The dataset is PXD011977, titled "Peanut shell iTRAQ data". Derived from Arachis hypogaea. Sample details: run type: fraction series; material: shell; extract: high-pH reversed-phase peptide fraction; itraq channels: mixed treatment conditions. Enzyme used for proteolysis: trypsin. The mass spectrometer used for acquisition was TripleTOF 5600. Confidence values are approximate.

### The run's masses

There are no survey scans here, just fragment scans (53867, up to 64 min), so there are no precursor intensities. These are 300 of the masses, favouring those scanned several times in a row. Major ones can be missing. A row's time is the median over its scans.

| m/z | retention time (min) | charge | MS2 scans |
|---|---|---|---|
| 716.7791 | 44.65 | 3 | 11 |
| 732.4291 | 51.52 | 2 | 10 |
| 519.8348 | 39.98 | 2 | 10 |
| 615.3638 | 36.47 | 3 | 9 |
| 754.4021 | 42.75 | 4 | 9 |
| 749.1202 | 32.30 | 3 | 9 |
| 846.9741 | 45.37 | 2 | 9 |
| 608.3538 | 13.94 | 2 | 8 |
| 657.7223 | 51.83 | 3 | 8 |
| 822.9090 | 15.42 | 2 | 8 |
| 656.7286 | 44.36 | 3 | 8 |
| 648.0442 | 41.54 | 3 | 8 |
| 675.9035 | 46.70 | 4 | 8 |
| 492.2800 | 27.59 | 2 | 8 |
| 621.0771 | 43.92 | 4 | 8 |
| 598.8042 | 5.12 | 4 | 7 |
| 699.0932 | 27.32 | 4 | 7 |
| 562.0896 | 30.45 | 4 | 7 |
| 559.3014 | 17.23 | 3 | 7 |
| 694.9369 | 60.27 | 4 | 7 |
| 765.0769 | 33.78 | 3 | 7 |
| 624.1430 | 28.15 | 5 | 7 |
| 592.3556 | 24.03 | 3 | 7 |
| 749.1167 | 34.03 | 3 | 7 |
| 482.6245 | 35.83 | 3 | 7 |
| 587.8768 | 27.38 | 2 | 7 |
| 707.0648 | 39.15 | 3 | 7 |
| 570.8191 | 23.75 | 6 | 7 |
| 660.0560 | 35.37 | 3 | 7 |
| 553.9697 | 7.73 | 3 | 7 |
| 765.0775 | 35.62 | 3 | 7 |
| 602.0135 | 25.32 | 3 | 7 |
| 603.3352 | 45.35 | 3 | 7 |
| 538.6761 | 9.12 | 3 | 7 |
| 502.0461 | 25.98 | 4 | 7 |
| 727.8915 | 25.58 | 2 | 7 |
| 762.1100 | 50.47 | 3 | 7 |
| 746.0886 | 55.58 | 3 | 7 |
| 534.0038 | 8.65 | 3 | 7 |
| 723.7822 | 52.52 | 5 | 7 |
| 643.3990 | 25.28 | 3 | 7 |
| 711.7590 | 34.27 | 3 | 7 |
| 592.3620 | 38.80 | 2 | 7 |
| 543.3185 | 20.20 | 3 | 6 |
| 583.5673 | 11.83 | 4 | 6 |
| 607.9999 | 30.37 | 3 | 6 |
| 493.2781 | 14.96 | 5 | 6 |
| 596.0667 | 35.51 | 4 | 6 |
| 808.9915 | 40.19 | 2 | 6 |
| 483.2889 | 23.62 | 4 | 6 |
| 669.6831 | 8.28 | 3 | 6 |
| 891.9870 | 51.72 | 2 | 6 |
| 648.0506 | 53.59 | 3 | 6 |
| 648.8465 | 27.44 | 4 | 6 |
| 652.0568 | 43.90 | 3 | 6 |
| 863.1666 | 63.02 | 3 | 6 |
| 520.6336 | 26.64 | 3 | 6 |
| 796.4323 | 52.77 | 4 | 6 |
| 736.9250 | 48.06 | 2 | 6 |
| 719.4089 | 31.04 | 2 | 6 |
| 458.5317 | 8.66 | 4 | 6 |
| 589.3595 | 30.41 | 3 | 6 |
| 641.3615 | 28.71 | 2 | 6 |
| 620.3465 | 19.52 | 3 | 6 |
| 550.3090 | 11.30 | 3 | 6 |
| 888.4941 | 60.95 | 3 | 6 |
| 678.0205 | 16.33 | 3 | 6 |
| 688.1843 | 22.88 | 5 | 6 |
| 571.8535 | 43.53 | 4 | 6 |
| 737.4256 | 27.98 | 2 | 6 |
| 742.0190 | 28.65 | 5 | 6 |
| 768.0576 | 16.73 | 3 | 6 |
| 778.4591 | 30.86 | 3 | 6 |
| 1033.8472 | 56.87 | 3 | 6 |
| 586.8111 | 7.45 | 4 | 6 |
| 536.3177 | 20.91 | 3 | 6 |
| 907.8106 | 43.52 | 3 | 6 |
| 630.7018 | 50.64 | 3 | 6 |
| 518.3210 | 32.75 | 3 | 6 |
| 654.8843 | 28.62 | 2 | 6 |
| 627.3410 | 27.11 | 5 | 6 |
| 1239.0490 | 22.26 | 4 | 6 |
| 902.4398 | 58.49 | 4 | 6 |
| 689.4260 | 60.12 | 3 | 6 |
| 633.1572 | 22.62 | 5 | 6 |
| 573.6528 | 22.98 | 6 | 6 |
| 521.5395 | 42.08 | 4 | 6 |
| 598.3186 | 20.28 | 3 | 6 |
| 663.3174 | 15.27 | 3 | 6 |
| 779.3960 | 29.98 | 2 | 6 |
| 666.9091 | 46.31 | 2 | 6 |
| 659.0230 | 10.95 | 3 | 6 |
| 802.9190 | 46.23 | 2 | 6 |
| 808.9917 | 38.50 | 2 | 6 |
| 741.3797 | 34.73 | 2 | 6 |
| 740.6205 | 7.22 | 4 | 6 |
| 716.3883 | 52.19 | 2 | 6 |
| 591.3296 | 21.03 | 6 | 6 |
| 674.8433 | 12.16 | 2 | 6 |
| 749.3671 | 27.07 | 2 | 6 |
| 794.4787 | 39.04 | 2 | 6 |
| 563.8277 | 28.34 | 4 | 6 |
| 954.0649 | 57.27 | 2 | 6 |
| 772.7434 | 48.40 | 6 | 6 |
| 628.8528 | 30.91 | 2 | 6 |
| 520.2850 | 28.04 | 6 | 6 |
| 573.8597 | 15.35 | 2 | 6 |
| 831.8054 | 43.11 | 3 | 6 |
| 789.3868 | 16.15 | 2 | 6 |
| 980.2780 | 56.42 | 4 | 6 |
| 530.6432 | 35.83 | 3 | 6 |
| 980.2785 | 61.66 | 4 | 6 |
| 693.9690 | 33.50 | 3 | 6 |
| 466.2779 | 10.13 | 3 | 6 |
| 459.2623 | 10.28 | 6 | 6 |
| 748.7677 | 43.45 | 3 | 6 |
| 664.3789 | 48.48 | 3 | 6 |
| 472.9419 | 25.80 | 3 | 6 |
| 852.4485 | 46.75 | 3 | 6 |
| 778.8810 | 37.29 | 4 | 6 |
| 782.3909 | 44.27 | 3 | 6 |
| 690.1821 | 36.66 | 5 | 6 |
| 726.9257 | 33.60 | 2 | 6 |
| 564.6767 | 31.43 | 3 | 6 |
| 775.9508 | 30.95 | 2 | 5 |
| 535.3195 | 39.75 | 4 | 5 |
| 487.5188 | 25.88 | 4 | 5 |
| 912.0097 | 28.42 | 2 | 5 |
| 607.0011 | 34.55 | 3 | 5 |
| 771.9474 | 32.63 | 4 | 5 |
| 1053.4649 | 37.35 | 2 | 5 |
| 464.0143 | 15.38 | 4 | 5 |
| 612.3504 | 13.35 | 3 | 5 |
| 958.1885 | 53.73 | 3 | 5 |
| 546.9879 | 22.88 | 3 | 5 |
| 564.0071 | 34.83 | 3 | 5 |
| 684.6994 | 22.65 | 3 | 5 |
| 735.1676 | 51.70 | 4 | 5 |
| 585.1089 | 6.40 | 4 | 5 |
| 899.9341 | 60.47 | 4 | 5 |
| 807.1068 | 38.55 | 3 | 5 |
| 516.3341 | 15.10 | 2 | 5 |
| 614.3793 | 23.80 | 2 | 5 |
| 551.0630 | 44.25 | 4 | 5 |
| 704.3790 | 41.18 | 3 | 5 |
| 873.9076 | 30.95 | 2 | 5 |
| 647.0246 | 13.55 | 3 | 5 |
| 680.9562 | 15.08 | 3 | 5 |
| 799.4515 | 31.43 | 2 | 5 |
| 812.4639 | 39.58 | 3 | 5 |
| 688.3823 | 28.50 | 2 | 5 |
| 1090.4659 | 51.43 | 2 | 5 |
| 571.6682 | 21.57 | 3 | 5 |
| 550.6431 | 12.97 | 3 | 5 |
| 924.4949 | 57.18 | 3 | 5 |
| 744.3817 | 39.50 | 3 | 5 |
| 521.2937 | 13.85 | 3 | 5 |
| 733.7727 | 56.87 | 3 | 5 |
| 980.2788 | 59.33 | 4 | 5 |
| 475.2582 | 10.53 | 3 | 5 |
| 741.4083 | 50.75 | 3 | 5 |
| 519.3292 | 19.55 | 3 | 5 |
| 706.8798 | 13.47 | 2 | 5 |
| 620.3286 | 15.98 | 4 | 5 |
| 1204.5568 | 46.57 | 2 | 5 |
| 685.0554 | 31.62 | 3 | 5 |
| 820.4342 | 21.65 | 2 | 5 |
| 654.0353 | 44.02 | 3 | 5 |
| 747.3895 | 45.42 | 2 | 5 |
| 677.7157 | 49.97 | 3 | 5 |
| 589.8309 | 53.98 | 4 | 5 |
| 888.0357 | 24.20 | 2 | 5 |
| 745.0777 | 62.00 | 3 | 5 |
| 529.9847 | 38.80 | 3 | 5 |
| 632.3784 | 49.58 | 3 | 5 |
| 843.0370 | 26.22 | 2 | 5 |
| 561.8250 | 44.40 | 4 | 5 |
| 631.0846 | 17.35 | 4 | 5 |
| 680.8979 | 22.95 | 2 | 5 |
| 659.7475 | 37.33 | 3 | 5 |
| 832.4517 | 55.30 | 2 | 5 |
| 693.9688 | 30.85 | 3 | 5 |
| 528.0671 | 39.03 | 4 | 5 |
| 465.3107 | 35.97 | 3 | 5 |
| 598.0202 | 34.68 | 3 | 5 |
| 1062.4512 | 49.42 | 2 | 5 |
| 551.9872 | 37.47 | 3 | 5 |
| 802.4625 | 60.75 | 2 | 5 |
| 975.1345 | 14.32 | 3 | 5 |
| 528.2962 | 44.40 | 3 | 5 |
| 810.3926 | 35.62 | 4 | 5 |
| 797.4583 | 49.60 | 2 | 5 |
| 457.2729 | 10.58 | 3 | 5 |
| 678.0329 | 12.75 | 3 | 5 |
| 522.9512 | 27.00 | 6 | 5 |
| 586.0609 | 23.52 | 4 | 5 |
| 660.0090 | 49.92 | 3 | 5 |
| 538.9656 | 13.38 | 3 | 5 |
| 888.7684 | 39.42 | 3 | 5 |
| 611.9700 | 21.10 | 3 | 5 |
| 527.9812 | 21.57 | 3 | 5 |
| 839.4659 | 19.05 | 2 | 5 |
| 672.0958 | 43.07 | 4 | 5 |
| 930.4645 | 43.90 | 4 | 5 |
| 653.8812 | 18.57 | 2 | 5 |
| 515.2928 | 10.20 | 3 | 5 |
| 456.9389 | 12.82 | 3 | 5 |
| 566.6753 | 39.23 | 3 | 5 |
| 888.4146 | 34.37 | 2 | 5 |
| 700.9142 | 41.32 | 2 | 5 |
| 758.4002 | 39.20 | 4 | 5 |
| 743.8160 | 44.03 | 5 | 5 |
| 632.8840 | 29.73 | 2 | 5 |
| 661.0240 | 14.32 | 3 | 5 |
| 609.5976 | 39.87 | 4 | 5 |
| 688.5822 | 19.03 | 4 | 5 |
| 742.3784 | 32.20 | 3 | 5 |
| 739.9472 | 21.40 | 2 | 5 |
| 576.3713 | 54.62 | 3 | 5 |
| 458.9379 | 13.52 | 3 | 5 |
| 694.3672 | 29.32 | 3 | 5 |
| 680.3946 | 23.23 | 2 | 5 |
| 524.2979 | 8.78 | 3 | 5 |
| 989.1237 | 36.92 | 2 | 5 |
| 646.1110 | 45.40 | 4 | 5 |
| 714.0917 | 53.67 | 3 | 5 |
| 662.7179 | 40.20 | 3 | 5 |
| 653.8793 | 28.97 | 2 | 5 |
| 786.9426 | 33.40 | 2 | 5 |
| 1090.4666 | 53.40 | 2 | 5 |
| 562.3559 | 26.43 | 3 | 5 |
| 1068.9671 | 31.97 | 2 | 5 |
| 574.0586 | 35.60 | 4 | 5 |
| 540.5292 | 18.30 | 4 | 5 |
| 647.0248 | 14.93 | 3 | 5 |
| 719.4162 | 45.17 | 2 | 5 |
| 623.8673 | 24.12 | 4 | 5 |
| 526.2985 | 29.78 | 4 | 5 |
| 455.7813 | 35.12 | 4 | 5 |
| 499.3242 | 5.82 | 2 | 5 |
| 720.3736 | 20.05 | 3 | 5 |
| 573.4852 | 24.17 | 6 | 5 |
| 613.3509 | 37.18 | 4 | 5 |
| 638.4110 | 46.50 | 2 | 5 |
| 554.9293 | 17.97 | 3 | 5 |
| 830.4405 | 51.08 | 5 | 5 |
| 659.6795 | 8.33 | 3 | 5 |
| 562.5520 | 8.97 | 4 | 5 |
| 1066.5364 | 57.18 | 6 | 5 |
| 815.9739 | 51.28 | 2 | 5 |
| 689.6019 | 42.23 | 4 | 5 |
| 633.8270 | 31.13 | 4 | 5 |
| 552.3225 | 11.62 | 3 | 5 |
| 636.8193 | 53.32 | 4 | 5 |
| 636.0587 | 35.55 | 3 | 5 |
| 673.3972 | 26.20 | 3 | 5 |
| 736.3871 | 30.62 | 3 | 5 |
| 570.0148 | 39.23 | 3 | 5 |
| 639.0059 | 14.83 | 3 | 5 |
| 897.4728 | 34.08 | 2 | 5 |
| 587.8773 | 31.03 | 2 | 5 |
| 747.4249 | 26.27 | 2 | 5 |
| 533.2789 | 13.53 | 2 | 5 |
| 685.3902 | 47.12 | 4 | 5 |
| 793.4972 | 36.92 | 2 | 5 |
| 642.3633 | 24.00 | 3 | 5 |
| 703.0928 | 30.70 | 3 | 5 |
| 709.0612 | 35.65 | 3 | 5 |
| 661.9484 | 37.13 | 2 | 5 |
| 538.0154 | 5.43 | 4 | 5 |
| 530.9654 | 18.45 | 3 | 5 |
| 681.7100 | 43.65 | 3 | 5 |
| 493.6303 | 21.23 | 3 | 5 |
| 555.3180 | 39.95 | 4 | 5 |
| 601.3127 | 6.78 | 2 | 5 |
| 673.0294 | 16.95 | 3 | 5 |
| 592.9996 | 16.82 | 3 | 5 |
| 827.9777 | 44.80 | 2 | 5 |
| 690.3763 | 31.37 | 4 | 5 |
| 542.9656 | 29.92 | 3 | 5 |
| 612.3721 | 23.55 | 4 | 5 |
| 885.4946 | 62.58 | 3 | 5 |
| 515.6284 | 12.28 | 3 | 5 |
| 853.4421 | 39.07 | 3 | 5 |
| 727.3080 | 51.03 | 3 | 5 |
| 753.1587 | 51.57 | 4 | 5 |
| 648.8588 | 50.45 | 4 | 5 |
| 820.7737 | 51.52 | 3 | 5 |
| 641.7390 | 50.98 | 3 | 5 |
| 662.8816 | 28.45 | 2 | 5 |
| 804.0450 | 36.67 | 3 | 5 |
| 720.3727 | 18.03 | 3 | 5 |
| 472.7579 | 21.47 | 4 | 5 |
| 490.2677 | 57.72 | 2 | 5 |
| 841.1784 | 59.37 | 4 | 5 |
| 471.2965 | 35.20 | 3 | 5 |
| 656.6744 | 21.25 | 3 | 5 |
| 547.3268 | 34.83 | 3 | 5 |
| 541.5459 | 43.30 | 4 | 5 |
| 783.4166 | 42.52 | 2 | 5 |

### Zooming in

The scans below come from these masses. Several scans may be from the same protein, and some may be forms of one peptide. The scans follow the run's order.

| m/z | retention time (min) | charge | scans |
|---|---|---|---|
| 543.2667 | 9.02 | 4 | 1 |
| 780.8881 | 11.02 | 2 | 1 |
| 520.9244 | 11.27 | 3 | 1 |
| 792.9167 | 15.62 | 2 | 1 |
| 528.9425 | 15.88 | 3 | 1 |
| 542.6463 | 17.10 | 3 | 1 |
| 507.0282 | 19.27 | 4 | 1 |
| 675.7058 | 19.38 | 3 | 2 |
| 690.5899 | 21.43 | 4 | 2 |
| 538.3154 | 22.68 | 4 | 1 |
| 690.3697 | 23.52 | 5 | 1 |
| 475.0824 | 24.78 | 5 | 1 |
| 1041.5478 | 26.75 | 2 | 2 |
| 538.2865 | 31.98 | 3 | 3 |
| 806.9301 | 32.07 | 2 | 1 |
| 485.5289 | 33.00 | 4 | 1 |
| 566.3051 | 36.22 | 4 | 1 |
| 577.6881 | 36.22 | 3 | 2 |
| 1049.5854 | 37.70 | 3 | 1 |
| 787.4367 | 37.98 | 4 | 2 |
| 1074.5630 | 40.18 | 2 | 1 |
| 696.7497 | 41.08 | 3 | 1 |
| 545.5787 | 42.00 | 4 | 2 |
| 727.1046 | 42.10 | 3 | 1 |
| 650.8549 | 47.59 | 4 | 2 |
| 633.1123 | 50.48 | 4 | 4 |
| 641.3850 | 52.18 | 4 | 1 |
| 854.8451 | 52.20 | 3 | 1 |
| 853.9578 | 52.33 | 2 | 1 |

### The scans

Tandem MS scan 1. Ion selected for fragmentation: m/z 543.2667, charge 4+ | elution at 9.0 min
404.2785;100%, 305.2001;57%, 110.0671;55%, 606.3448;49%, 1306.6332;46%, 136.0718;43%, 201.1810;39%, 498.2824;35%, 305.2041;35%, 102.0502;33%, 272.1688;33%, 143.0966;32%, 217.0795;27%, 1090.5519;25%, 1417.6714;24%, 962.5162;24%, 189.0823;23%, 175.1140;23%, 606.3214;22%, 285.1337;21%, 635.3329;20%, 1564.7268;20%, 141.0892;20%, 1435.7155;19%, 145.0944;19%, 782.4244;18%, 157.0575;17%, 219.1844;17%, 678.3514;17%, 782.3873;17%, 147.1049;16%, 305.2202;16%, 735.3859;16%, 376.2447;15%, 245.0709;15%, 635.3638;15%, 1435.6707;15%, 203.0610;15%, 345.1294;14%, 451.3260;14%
Candidates:
#1 [+304.2054]-VSDEESEQYFHSRPR [0.90]
Fragment annotation: 272.1688 [y2], 404.2785 [b1], 498.2824 [y4-NH3], 606.3448 [b3], 635.3329 [y5-NH3], 735.3859 [b4], 1090.5519 [y8], 1306.6332 [y10], 1417.6714 [y11-H2O], 1435.6707 [y11], 1564.7268 [y12]

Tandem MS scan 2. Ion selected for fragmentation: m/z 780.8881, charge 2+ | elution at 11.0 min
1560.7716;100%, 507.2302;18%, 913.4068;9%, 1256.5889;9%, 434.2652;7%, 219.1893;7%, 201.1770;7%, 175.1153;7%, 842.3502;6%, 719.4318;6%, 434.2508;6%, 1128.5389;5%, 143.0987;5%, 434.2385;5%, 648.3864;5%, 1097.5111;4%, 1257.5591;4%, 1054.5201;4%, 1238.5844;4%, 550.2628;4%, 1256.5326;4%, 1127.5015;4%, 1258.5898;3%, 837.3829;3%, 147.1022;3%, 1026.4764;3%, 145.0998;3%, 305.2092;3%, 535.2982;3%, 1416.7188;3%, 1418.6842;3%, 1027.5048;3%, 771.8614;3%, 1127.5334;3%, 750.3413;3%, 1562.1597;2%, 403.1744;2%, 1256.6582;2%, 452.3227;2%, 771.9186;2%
Candidates:
#1 [+304.2054]-ETLAYGDSNMR [0.99]
Fragment annotation: 175.1153 [y1], 305.2092 [intact tag], 403.1744 [y3-NH3], 434.2508 [b1], 507.2302 [y4], 535.2982 [b2], 648.3864 [b3], 719.4318 [b4], 771.8614 [p-H2O++], 842.3502 [y7], 1026.4764 [y9], 1054.5201 [b7], 1127.5015 [y10], 1238.5844 [b9-NH3]

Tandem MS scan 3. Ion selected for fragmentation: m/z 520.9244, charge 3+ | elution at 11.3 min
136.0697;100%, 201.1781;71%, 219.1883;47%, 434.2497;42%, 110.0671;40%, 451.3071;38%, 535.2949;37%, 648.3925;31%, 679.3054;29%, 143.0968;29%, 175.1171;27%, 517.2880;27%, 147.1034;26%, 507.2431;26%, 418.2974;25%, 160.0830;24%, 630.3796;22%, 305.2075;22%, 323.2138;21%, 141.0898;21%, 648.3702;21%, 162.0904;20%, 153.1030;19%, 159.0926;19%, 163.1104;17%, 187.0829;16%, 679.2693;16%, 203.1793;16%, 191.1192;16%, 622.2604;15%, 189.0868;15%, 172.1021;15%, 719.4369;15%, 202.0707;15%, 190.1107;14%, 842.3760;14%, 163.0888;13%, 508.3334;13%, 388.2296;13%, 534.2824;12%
Same neutral mass as scan 2, in a different charge state and at about the same time. Shared peaks include that scan's b1, b2, b3, b4, y1 and y4.
Candidates:
#1 [+304.2054]-ETLAYGDSNMR [0.99]
Fragment annotation: 175.1171 [y1], 434.2497 [b1], 507.2431 [y4], 517.2880 [b2-H2O], 535.2949 [b2], 622.2604 [y5], 630.3796 [b3-H2O], 648.3925 [b3], 679.2693 [y6], 719.4369 [b4]

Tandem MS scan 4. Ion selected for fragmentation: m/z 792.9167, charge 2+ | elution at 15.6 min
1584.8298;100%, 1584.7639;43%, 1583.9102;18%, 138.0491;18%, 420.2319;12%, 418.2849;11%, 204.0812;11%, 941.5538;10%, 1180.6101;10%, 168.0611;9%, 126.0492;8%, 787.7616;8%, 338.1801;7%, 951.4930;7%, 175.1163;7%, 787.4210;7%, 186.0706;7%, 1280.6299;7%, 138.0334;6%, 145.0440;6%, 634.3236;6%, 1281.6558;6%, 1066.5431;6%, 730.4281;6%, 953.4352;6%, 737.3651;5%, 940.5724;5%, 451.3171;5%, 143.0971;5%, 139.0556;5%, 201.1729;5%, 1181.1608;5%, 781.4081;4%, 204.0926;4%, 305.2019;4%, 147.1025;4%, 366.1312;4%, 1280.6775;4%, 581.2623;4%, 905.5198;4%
Candidates:
#1 [+304.2054]-DVDTLGVNYER [0.90]
Fragment annotation: 175.1163 [y1], 420.2319 [b1], 581.2623 [y4], 634.3236 [b3], 737.3651 [y6], 951.4930 [y8], 1281.6558 [b9]

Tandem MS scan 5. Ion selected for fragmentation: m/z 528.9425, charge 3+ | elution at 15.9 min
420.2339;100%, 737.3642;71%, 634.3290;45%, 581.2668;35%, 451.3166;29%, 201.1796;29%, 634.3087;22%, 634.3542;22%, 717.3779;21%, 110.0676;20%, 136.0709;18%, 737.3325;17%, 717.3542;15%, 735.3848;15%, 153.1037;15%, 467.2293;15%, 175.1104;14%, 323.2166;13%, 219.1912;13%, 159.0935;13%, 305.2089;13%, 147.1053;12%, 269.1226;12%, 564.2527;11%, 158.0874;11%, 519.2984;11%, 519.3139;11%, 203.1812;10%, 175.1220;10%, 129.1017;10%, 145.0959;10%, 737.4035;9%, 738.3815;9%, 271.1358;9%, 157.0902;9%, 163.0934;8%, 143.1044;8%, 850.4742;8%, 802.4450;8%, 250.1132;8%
Same neutral mass as scan 4, in a different charge state and at about the same time. Shared peaks include that scan's b1, b3, y1, y4 and y6.
Candidates:
#1 [+304.2054]-DVDTLGVNYER [0.99]
Fragment annotation: 175.1220 [y1], 420.2339 [b1], 467.2293 [y3], 519.3139 [b2], 564.2527 [y4-NH3], 581.2668 [y4], 634.3290 [b3], 717.3779 [b4-H2O], 735.3848 [b4], 737.3642 [y6]

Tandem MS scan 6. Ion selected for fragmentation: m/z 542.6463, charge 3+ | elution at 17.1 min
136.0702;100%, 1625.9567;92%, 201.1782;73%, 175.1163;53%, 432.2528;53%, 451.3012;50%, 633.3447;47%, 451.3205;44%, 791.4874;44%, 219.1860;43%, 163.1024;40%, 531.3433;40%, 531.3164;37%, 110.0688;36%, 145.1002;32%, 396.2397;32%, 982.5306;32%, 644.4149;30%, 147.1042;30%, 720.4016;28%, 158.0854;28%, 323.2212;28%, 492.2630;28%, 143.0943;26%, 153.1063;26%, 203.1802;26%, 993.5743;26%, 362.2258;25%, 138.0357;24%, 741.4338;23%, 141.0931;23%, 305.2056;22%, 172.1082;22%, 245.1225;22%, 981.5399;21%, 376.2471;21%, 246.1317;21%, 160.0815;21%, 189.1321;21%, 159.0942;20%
Candidates:
#1 [+304.2054]-RGDSVYLVGLSR [0.99]
Fragment annotation: 175.1163 [y1], 245.1225 [y2-NH3], 432.2528 [y4], 531.3164 [y5], 644.4149 [y6], 720.4016 [b4], 982.5306 [b6], 993.5743 [y9]

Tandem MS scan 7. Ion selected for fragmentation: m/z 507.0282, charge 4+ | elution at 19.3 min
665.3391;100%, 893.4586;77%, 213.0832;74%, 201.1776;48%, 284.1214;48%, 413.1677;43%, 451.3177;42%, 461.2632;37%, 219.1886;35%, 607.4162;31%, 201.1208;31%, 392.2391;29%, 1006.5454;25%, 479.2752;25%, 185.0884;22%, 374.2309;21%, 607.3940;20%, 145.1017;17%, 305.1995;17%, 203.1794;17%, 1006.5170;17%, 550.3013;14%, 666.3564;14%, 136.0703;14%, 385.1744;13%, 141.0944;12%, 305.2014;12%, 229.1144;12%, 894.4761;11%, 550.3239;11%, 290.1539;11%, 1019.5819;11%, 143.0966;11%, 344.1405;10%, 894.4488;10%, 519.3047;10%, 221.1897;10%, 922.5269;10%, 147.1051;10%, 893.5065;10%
Candidates:
#1 [+304.2054]-SSADIDLPDAEVGK[+304.2054] [0.99]
Fragment annotation: 392.2391 [b1], 413.1677 [PDAE internal], 451.3177 [y1], 461.2632 [b2-H2O], 479.2752 [b2], 550.3239 [b3], 607.4162 [y3], 665.3391 [b4], 893.4586 [b6], 922.5269 [y6], 1006.5454 [b7], 1019.5819 [y7]

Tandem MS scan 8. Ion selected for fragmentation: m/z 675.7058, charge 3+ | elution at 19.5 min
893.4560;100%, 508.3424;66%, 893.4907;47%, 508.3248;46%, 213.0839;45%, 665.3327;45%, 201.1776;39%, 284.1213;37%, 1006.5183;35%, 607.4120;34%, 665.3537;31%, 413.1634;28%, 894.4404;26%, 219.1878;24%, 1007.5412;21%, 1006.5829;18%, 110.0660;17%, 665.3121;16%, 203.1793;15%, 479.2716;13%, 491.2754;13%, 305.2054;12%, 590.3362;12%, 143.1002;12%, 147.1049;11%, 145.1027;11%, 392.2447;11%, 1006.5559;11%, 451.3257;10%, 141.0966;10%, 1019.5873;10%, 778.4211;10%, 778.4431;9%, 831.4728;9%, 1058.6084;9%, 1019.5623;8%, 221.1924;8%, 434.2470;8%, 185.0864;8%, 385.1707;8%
Same neutral mass as scan 7, at another charge and at about the same time. The peaks in common include that scan's b1, b2, b4, b6, y1, y3 and y7.
Candidates:
#1 [+304.2054]-SSADIDLPDAEVGK[+304.2054] [0.99]
Fragment annotation: 284.1213 [PDA internal], 392.2447 [b1], 413.1634 [PDAE internal], 451.3257 [y1], 479.2716 [b2], 508.3424 [y2], 607.4120 [y3], 665.3327 [b4], 778.4211 [b5], 893.4560 [b6], 1006.5183 [b7], 1019.5623 [y7]

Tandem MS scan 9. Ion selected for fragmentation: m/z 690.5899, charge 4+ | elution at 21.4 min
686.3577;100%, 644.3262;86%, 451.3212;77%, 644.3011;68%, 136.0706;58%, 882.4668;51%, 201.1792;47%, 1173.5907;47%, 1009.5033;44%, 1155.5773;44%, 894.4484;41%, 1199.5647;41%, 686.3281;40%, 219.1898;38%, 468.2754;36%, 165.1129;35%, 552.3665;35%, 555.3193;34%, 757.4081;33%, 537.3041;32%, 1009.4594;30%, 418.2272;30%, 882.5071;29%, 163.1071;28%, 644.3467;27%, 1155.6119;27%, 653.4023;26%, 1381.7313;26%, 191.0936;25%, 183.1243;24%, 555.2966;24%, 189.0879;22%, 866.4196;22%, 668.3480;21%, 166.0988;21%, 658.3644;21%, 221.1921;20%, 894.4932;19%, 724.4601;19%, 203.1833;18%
Candidates:
#1 [+304.2054]-YSMPVYENDDNSSIDATTK[+304.2054] isolated at M+1 [0.35]
#2 [+304.2054]-YSMPVYEN[+0.9840]DDNSSIDATTK[+304.2054] [0.30]
#3 [+304.2054]-YSMPVYENDDN[+0.9840]SSIDATTK[+304.2054] [0.25]
Fragment annotation (top candidate): 451.3212 [y1], 468.2754 [b1], 537.3041 [b2-H2O], 552.3665 [y2], 555.2966 [y8-NH3++], 653.4023 [y3], 658.3644 [a3], 668.3480 [b3-H2O], 686.3577 [b3], 724.4601 [y4], 882.4668 [b5]

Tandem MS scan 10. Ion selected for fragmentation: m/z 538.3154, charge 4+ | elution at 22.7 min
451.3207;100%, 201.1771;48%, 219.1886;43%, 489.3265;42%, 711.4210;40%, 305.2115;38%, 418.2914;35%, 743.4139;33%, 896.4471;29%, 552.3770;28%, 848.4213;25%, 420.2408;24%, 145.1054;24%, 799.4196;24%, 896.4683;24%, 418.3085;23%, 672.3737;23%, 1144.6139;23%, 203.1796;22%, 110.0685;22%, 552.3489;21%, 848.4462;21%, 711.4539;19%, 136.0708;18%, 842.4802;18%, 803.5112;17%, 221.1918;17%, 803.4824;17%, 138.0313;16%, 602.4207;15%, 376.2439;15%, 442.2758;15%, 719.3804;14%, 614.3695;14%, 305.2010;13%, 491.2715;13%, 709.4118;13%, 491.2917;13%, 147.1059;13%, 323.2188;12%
Candidates:
#1 [+304.2054]-HMVAVSTNLTLVEK[+304.2054] [0.50]
Fragment annotation: 110.0685 [immonium H], 305.2115 [intact tag], 442.2758 [b1], 451.3207 [y1], 672.3737 [b3], 743.4139 [b4], 842.4802 [b5], 1144.6139 [b8]

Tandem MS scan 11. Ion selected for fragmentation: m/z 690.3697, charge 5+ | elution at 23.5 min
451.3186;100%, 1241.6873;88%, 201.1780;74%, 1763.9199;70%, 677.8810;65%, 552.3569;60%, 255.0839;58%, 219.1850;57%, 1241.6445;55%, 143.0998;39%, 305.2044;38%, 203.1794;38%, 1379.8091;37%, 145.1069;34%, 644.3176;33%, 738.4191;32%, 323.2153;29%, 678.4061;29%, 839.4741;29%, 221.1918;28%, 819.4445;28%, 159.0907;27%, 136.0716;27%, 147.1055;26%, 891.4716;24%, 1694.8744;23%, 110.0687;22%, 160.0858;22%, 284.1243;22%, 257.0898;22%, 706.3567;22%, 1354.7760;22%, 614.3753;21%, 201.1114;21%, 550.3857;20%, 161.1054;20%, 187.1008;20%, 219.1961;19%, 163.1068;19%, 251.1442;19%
Candidates:
#1 [+304.2054]-K[+304.2054]MEEDLPADGSVADVSLNETGETK[+304.2054] [0.90]
Fragment annotation: 284.1243 [PAD internal], 451.3186 [y1], 552.3569 [y2], 677.8810 [b6++], 738.4191 [y4], 819.4445 [b9++], 839.4741 [y5], 891.4716 [b11++], 1241.6445 [b5], 1354.7760 [b6], 1694.8744 [b10], 1763.9199 [b11-H2O]

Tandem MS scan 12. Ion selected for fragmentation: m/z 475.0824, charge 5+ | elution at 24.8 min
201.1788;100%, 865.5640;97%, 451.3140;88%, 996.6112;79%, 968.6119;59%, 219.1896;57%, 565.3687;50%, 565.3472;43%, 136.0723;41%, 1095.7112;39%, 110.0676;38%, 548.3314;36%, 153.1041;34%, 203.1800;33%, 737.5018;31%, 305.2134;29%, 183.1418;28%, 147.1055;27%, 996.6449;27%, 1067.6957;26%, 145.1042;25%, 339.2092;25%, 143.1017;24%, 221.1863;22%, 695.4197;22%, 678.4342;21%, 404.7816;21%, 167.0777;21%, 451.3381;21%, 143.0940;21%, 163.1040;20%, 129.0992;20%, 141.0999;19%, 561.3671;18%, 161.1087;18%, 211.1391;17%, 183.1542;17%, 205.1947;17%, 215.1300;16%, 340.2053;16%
Candidates:
#1 [+304.2054]-K[+304.2054]AGMVPLQMELGGK[+304.2054] [0.99]
Fragment annotation: 404.7816 [b2++], 451.3140 [y1], 548.3314 [y3-NH3], 565.3687 [y3], 678.4342 [y4], 737.5018 [b1], 865.5640 [b3], 968.6119 [a4], 996.6112 [b4]

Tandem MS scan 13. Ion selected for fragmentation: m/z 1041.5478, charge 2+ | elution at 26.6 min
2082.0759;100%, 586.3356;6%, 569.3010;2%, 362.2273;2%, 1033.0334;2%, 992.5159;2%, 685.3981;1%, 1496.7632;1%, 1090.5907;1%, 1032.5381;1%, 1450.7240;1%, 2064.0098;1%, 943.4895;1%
Candidates:
#1 [+304.2054]-GTGLTEEFEEVPVQSR [0.90]
Fragment annotation: 362.2273 [b1], 569.3010 [y5-NH3], 586.3356 [y5], 685.3981 [y6], 943.4895 [y8], 992.5159 [b7], 1032.5381 [p-H2O++], 1033.0334 [p-NH3++], 1496.7632 [b11], 2082.0759 [p]

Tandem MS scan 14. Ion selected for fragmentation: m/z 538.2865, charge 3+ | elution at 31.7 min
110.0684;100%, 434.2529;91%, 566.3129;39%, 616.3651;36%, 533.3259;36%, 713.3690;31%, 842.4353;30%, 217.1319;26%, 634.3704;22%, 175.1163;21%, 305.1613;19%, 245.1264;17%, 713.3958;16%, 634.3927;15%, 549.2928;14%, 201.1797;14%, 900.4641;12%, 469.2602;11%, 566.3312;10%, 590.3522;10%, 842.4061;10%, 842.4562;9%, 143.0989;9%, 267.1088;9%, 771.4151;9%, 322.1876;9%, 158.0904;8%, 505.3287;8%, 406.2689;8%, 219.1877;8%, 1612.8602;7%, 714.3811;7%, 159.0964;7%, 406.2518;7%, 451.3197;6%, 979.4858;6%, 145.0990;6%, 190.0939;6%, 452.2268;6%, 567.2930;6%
Candidates:
#1 [+304.2054]-EVTHEFPFFR [0.99]
Fragment annotation: 110.0684 [immonium H], 158.0904 [y1-NH3], 175.1163 [y1], 217.1319 [FP-CO internal], 245.1264 [FP internal], 267.1088 [HE internal], 305.1613 [y2-NH3], 322.1876 [y2], 434.2529 [b1], 452.2268 [y3-NH3], 469.2602 [y3], 505.3287 [a2], 533.3259 [b2], 549.2928 [y4-NH3], 566.3129 [y4], 616.3651 [b3-H2O], 634.3704 [b3], 713.3690 [y5], 771.4151 [b4], 842.4061 [y6], 900.4641 [b5], 979.4858 [y7]

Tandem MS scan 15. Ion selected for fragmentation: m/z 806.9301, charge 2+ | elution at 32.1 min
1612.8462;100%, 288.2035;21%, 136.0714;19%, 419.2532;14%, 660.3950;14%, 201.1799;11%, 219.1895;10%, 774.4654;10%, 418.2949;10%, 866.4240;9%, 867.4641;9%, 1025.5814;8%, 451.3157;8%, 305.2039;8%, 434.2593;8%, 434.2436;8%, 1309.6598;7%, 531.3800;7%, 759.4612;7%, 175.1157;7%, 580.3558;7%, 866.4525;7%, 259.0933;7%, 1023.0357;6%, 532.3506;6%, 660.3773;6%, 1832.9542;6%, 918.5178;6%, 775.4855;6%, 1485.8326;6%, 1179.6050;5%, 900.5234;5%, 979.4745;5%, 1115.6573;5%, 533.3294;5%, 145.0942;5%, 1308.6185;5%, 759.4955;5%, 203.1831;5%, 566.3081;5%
Same neutral mass as scan 14, at another charge and at about the same time. The peaks in common include scan 14's b1, b2, y1, y4 and y7.
Candidates:
#1 [+304.2054]-EVTHEFPFFR [0.90]
Fragment annotation: 175.1157 [y1], 434.2593 [b1], 533.3294 [b2], 566.3081 [y4], 979.4745 [y7], 1179.6050 [y9], 1612.8462 [p]

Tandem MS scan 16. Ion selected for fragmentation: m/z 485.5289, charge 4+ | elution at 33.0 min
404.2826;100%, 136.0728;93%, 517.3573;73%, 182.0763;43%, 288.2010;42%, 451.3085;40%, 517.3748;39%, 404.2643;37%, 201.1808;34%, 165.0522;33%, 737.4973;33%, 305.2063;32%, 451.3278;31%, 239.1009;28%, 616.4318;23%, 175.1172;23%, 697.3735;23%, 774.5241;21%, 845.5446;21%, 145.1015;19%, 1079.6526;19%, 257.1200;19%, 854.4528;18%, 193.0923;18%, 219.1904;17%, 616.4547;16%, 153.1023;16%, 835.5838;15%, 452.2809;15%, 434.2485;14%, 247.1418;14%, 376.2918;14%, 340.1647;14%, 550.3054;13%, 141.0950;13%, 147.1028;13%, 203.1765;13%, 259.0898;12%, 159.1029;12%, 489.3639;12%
Candidates:
#1 [+304.2054]-K[+304.2054]VENYFFDIR [0.99]
Fragment annotation: 136.0728 [immonium Y], 175.1172 [y1], 288.2010 [y2], 550.3054 [y4], 697.3735 [y5], 737.4973 [b1], 1079.6526 [b4]

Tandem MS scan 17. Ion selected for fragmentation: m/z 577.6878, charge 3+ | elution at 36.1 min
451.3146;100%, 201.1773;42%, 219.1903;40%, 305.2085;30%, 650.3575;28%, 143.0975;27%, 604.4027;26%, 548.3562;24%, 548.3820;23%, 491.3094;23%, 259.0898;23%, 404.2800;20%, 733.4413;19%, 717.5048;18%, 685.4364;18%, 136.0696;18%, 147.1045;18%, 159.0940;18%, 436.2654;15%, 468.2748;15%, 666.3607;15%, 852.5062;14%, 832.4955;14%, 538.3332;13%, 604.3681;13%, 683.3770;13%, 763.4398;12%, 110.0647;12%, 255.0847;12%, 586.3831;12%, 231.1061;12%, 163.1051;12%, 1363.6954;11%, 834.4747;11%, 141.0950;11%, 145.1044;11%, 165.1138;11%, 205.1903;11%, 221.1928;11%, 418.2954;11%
Candidates:
#1 [+304.2054]-VSLLVTEAYK[+304.2054] [0.90]
Fragment annotation: 404.2800 [b1], 451.3146 [y1], 491.3094 [b2], 586.3831 [b3-H2O], 604.4027 [b3]

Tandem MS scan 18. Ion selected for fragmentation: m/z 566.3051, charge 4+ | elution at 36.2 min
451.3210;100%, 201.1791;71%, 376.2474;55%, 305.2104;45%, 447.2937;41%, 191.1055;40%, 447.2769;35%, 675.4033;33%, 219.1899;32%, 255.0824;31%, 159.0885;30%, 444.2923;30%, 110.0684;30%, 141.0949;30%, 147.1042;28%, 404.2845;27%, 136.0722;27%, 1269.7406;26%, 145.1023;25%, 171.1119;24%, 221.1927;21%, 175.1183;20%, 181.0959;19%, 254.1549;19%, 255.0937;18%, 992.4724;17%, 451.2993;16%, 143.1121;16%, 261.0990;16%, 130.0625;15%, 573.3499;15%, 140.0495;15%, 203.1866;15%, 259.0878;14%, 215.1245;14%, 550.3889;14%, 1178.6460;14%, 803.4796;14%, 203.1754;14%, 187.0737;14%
Candidates: unassigned

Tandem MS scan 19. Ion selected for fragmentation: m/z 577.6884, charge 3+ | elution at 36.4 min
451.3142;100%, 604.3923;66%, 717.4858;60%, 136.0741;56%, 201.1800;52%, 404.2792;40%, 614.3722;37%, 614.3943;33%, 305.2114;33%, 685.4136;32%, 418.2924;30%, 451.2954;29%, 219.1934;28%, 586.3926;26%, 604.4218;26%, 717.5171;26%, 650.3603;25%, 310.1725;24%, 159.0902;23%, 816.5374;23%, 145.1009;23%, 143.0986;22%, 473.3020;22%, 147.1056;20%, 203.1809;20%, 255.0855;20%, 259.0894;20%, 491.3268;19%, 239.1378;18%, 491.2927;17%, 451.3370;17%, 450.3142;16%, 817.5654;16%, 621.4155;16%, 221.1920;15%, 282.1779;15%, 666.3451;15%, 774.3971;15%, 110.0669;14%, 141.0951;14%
Same precursor as scan 17 and at about the same time. Shared peaks include scan 17's b1, b3 and y1.
Candidates:
#1 [+304.2054]-VSLLVTEAYK[+304.2054] [0.99]
Fragment annotation: 136.0741 [immonium Y], 305.2114 [intact tag], 404.2792 [b1], 451.3142 [y1], 473.3020 [b2-H2O], 586.3926 [b3-H2O], 604.3923 [b3], 614.3722 [y2], 685.4136 [y3], 717.4858 [b4], 816.5374 [b5]

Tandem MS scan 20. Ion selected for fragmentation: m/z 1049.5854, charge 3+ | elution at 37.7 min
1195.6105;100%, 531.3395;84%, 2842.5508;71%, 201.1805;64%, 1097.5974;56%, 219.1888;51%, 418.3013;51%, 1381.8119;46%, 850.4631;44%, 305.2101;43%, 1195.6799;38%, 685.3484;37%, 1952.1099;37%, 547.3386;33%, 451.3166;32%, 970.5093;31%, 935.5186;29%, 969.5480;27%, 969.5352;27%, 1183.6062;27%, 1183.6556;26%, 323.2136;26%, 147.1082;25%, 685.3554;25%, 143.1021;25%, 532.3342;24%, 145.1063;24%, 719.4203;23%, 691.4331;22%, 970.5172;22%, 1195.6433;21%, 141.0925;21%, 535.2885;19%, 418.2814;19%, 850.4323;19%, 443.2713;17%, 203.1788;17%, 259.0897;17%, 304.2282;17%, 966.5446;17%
Candidates:
#1 [+304.2054]-IETSDVK[+304.2054]PTPFQPYSEVFGIQR [0.90]
Fragment annotation: 305.2101 [intact tag], 418.3013 [b1], 547.3386 [b2], 719.4203 [y6], 1097.5974 [b14-H2O++], 1195.6105 [y10], 1381.8119 [b7], 1952.1099 [b12]

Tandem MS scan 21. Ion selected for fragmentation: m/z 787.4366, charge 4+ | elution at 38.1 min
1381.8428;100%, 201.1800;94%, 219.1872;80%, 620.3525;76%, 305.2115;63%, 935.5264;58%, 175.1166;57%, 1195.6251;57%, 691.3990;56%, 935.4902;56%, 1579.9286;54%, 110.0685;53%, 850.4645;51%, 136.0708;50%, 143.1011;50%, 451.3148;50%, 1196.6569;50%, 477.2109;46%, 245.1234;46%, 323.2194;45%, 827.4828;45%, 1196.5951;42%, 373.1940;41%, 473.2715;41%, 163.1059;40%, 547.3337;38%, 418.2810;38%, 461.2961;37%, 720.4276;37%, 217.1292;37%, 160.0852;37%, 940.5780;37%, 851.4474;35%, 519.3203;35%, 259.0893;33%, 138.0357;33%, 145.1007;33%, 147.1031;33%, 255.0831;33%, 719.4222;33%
Same neutral mass as scan 20, in a different charge state and at about the same time. Shared peaks include that scan's b2, y6 and y10.
Candidates:
#1 [+304.2054]-IETSDVK[+304.2054]PTPFQPYSEVFGIQR [0.90]
Fragment annotation: 175.1166 [y1], 305.2115 [intact tag], 547.3337 [b2], 620.3525 [y5], 691.3990 [b7++], 719.4222 [y6], 935.4902 [y8], 1195.6251 [y10], 1579.9286 [b9]

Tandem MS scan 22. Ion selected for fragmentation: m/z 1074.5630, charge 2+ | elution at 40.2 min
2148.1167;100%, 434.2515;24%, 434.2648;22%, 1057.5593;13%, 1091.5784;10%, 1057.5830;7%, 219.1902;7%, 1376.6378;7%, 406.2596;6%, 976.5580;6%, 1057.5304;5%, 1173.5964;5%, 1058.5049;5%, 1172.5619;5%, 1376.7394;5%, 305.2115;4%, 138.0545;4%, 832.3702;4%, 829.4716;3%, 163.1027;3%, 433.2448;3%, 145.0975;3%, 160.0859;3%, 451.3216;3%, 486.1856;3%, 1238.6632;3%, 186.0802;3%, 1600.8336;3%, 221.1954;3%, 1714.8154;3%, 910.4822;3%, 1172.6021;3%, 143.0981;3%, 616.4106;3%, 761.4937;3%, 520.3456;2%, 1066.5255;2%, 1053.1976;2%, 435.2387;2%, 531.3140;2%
Candidates:
#1 [+304.2054]-EPIQGFN[+0.9840]FSTTTMLTR [0.80]
Fragment annotation: 305.2115 [intact tag], 406.2596 [a1], 434.2515 [b1], 531.3140 [b2], 829.4716 [b5], 910.4822 [y8], 976.5580 [b6], 1057.5304 [y9], 1091.5784 [b7], 1172.5619 [y10], 1376.6378 [y12], 1714.8154 [y15]

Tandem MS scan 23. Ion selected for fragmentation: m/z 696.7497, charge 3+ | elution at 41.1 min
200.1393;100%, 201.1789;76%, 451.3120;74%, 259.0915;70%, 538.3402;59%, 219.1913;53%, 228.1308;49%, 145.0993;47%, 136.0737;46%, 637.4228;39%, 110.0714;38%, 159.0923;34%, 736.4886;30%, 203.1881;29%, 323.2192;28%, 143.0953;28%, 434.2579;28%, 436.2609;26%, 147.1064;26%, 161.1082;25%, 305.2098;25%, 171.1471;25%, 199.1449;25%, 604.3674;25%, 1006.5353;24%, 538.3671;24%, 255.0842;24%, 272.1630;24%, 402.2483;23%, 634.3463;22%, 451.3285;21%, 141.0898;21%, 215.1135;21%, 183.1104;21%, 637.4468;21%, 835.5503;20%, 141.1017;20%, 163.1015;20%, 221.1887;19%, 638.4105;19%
Candidates:
#1 NITGLNPETTLVVVVSK[+304.2054] [0.90]
Fragment annotation: 200.1393 [a2], 228.1308 [b2], 305.2098 [intact tag], 451.3120 [y1], 538.3402 [y2], 637.4228 [y3], 736.4886 [y4], 835.5503 [y5]

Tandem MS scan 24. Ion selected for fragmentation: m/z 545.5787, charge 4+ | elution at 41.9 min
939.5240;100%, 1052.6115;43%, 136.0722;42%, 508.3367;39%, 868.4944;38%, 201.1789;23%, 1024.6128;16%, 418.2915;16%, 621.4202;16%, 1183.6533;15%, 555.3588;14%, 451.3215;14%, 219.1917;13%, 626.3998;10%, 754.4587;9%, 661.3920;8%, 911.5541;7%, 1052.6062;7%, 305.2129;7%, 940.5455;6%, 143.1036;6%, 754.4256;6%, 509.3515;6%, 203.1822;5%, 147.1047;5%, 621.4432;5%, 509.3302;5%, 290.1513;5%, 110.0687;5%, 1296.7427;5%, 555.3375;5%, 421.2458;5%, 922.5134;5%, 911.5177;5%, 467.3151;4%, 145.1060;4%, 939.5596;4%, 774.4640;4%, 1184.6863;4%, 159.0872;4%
Candidates:
#1 [+304.2054]-LHAQNAIMLYVLGK[+304.2054] [0.99]
Fragment annotation: 110.0687 [immonium H], 305.2129 [intact tag], 418.2915 [b1], 451.3215 [y1], 508.3367 [y2], 555.3588 [b2], 621.4202 [y3], 626.3998 [b3], 754.4587 [b4], 868.4944 [b5], 922.5134 [b6-NH3], 939.5240 [b6], 1024.6128 [a7], 1052.6115 [b7], 1183.6533 [b8], 1296.7427 [b9]

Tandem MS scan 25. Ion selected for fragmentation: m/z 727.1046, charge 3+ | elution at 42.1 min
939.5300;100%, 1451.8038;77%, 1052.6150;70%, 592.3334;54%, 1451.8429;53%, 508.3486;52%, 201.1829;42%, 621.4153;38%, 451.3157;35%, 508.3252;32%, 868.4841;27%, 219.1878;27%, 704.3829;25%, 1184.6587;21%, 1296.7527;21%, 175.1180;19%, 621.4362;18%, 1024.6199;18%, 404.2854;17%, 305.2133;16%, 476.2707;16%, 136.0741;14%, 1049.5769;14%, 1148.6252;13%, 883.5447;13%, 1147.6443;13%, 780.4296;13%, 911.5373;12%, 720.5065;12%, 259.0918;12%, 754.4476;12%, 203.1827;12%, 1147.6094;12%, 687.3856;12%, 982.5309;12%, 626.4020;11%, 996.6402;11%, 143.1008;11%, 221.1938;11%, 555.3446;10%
The same neutral mass as scan 24, in a different charge state and at about the same time. The peaks in common include that scan's b4, b5, b6, b7, b9, y1, y2 and y3.
Candidates:
#1 [+304.2054]-LHAQNAIMLYVLGK[+304.2054] [0.99]
Fragment annotation: 136.0741 [immonium Y], 305.2133 [intact tag], 451.3157 [y1], 508.3486 [y2], 555.3446 [b2], 592.3334 [b8++], 621.4153 [y3], 626.4020 [b3], 720.5065 [y4], 754.4476 [b4], 868.4841 [b5], 883.5447 [y5], 911.5373 [a6], 939.5300 [b6], 996.6402 [y6], 1024.6199 [a7], 1052.6150 [b7], 1296.7527 [b9]

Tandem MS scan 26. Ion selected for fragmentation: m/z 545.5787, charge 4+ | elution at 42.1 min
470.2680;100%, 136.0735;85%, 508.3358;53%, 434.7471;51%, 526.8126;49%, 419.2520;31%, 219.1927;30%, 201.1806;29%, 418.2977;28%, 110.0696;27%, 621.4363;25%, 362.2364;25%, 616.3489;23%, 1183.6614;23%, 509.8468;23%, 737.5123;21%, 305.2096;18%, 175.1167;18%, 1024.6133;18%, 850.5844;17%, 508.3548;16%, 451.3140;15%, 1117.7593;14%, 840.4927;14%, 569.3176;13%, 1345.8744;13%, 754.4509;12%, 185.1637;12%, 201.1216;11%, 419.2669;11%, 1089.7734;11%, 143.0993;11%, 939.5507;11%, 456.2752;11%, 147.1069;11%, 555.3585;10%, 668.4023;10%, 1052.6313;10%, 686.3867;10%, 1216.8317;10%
Same precursor as scan 24 and at about the same time. The peaks in common include scan 24's b1, b2, b4, b7, b8, y1 and y2.
Candidates:
#1 [+304.2054]-LHAQNAIMLYVLGK[+304.2054] [0.99]
Fragment annotation: 110.0696 [immonium H], 136.0735 [immonium Y], 418.2977 [b1], 434.7471 [b5++], 451.3140 [y1], 470.2680 [b6++], 508.3358 [y2], 526.8126 [b7++], 555.3585 [b2], 754.4509 [b4], 1052.6313 [b7], 1183.6614 [b8]

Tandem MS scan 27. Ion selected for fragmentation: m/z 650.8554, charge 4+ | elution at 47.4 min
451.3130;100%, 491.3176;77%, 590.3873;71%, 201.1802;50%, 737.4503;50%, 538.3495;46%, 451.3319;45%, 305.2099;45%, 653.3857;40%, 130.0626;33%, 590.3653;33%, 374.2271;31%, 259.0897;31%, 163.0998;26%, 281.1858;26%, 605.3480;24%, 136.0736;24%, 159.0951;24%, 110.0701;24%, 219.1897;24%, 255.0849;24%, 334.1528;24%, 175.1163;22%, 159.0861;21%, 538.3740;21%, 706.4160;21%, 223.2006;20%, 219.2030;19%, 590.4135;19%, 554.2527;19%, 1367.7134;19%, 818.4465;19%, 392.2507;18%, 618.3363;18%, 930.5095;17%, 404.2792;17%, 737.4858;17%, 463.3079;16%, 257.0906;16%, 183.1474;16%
Candidates:
#1 [+304.2054]-SVVFWSIEDHITSAADSK[+304.2054] [0.90]
Fragment annotation: 110.0701 [immonium H], 392.2507 [b1], 451.3130 [y1], 491.3176 [b2], 538.3495 [y2], 590.3873 [b3], 653.3857 [y3], 706.4160 [y4-H2O], 737.4503 [b4], 1367.7134 [b9]

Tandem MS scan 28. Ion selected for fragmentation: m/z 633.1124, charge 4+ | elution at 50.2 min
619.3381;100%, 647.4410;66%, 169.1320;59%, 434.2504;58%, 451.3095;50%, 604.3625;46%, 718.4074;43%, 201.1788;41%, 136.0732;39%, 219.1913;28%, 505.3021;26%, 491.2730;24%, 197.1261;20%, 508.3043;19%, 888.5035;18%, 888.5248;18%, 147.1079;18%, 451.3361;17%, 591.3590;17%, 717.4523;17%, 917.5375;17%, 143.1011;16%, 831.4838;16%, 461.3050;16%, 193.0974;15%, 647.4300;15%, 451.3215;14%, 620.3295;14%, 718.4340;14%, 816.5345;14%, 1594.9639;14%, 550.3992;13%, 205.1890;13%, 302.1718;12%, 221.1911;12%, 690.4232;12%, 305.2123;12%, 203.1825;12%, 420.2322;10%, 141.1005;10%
Candidates:
#1 [+304.2054]-EGQVIGYLDQFGTGLPVK[+304.2054] [0.90]
Fragment annotation: 136.0732 [immonium Y], 305.2123 [intact tag], 434.2504 [b1], 451.3215 [y1], 491.2730 [b2], 619.3381 [b3], 647.4410 [y3], 718.4074 [b4], 831.4838 [b5], 888.5035 [b6]

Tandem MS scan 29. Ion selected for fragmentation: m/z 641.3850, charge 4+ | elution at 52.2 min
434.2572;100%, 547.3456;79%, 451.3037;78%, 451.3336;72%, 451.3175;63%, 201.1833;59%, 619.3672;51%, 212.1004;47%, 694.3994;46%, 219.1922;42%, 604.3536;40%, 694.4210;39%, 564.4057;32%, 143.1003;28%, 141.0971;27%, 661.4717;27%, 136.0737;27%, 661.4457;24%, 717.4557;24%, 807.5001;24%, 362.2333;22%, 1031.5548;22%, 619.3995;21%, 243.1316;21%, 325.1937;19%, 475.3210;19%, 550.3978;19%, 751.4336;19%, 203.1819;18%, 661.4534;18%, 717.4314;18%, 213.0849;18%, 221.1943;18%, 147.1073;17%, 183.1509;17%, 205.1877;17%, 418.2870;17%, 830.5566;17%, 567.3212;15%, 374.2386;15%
Candidates:
#1 [+304.2054]-EIFLSQPNLLELEAPIK[+304.2054] [0.90]
Fragment annotation: 434.2572 [b1], 451.3175 [y1], 547.3456 [b2], 564.4057 [y2], 661.4534 [y3], 694.3994 [b3], 807.5001 [b4]

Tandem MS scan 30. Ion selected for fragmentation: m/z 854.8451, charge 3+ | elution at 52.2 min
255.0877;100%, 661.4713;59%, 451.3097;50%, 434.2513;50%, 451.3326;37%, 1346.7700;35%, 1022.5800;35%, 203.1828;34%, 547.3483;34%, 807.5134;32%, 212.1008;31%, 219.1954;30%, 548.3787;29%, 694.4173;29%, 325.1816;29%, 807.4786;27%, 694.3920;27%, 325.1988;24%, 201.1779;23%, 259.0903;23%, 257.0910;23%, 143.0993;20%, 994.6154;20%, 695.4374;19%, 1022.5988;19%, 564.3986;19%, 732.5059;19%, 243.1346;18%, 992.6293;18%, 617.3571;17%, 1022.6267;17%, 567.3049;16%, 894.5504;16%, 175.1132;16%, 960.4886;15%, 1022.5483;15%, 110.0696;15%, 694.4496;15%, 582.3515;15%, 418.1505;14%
Same neutral mass as scan 29, in a different charge state and at about the same time. The peaks in common include scan 29's b1, b2, y1 and y2.
Candidates:
#1 [+304.2054]-EIFLSQPNLLELEAPIK[+304.2054] [0.99]
Fragment annotation: 434.2513 [b1], 451.3097 [y1], 547.3483 [b2], 564.3986 [y2], 694.4173 [b3], 732.5059 [y4], 807.4786 [b4], 1022.5800 [b6], 1346.7700 [b9]

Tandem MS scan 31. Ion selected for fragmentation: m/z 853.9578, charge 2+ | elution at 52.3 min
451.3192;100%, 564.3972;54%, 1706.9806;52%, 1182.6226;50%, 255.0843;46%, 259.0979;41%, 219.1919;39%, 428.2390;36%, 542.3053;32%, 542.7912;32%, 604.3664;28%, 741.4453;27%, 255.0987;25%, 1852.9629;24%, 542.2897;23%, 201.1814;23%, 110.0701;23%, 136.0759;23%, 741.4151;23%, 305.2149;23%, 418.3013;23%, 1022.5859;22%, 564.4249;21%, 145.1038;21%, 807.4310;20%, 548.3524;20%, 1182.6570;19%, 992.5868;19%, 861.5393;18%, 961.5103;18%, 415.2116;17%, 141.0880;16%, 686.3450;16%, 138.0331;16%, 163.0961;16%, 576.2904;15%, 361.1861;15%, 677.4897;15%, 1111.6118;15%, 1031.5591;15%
Candidates: no peptide assigned

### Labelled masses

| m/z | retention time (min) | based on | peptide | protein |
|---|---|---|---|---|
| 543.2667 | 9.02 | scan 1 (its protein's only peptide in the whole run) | [+304.2054]-VSDEESEQYFHSRPR | NAD(P)H-hydrate epimerase (A0A445BTK6) (rests on one peptide) |
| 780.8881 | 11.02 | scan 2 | [+304.2054]-ETLAYGDSNMR | glutamate--tRNA ligase (A0A445BLF5) |
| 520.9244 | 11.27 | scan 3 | [+304.2054]-ETLAYGDSNMR | glutamate--tRNA ligase (A0A445BLF5) |
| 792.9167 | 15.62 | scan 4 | [+304.2054]-DVDTLGVNYER | glutamate--tRNA ligase (A0A445BLF5) |
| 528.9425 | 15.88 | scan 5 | [+304.2054]-DVDTLGVNYER | glutamate--tRNA ligase (A0A445BLF5) |
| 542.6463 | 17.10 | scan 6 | [+304.2054]-RGDSVYLVGLSR | Pro-apoptotic serine protease NMA111 (A0A445DQH7) |
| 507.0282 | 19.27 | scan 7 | [+304.2054]-SSADIDLPDAEVGK[+304.2054] | glutamate--tRNA ligase (A0A445BLF5) |
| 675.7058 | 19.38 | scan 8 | [+304.2054]-SSADIDLPDAEVGK[+304.2054] | glutamate--tRNA ligase (A0A445BLF5) |
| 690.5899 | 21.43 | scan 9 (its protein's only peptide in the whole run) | [+304.2054]-YSMPVYENDDNSSIDATTK[+304.2054] isolated at M+1 (uncertain) | Ubiquitin carboxyl-terminal hydrolase (A0A445BYR5) (rests on one peptide) |
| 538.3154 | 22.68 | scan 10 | [+304.2054]-HMVAVSTNLTLVEK[+304.2054] (only a guess) | Glucose-6-phosphate isomerase (A0A444X813), if the peptide is right |
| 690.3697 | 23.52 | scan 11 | [+304.2054]-K[+304.2054]MEEDLPADGSVADVSLNETGETK[+304.2054] | Pro-apoptotic serine protease NMA111 (A0A445DQH7) |
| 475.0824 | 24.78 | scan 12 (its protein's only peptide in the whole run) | [+304.2054]-K[+304.2054]AGMVPLQMELGGK[+304.2054] | a variant or close relative of NADP-dependent glyceraldehyde-3-phosphate dehydrogenase (A0A445CWK8) (rests on one peptide) |
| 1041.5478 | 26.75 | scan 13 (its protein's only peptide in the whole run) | [+304.2054]-GTGLTEEFEEVPVQSR | Photosynthesis system II assembly factor Ycf48/Hcf136-like domain-containing protein (A0A445A7Z3) (rests on one peptide) |
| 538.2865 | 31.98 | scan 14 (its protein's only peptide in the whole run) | [+304.2054]-EVTHEFPFFR | Alpha/beta hydrolase fold-3 domain-containing protein (A0A444X3C5) (rests on one peptide) |
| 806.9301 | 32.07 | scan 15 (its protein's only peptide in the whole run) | [+304.2054]-EVTHEFPFFR | Alpha/beta hydrolase fold-3 domain-containing protein (A0A444X3C5) (rests on one peptide) |
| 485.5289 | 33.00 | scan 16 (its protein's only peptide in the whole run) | [+304.2054]-K[+304.2054]VENYFFDIR | Protein translocase subunit SecA (A0A445BLN6) (rests on one peptide) |
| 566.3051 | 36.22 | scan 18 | unlabelled | - |
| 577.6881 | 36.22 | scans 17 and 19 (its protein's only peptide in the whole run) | [+304.2054]-VSLLVTEAYK[+304.2054] | Nucleoid-associated protein (A0A445AVD1) (rests on one peptide) |
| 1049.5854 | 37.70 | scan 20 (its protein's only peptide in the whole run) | [+304.2054]-IETSDVK[+304.2054]PTPFQPYSEVFGIQR | Chlorophyll a-b binding protein, chloroplastic (A0A444X279) (rests on one peptide) |
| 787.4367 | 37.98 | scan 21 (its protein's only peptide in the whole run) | [+304.2054]-IETSDVK[+304.2054]PTPFQPYSEVFGIQR | Chlorophyll a-b binding protein, chloroplastic (A0A444X279) (rests on one peptide) |
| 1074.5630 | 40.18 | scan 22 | [+304.2054]-EPIQGFN[+0.9840]FSTTTMLTR (uncertain) | Glucose-6-phosphate isomerase (A0A444X813), if the peptide is right |
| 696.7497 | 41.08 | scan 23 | NITGLNPETTLVVVVSK[+304.2054] | Glucose-6-phosphate isomerase (A0A444X813) |
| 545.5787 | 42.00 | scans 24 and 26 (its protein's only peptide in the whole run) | [+304.2054]-LHAQNAIMLYVLGK[+304.2054] | ornithine carbamoyltransferase (A0A444YWV9) (rests on one peptide) |
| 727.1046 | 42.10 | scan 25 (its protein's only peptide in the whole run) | [+304.2054]-LHAQNAIMLYVLGK[+304.2054] | ornithine carbamoyltransferase (A0A444YWV9) (rests on one peptide) |
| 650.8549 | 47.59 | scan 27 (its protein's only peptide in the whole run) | [+304.2054]-SVVFWSIEDHITSAADSK[+304.2054] | Histone-binding protein RBBP4-like N-terminal domain-containing protein (A0A445EPA4) (rests on one peptide) |
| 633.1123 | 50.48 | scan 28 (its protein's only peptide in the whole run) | [+304.2054]-EGQVIGYLDQFGTGLPVK[+304.2054] | Lipoyl-binding domain-containing protein (A0A444X1X5) (rests on one peptide) |
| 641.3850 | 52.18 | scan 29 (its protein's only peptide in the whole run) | [+304.2054]-EIFLSQPNLLELEAPIK[+304.2054] | Serine/threonine-protein phosphatase (A0A444ZZ88) (rests on one peptide) |
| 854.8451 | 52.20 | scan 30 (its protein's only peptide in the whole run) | [+304.2054]-EIFLSQPNLLELEAPIK[+304.2054] | Serine/threonine-protein phosphatase (A0A444ZZ88) (rests on one peptide) |
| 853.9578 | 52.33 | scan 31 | unlabelled | - |

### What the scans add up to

- Scans 2, 3, 4, 5, 7 and 8: 3 peptides of glutamate--tRNA ligase (Ahy_A09g045063, A0A445BLF5). These scans cover residues 791-804, 862-872 and 1259-1269 of its 1311 residues.
- Scans 6 and 11: 2 peptides of Pro-apoptotic serine protease NMA111 (Ahy_A03g011350, A0A445DQH7). These scans cover residues 574-597 and 739-750 of its 1113 residues.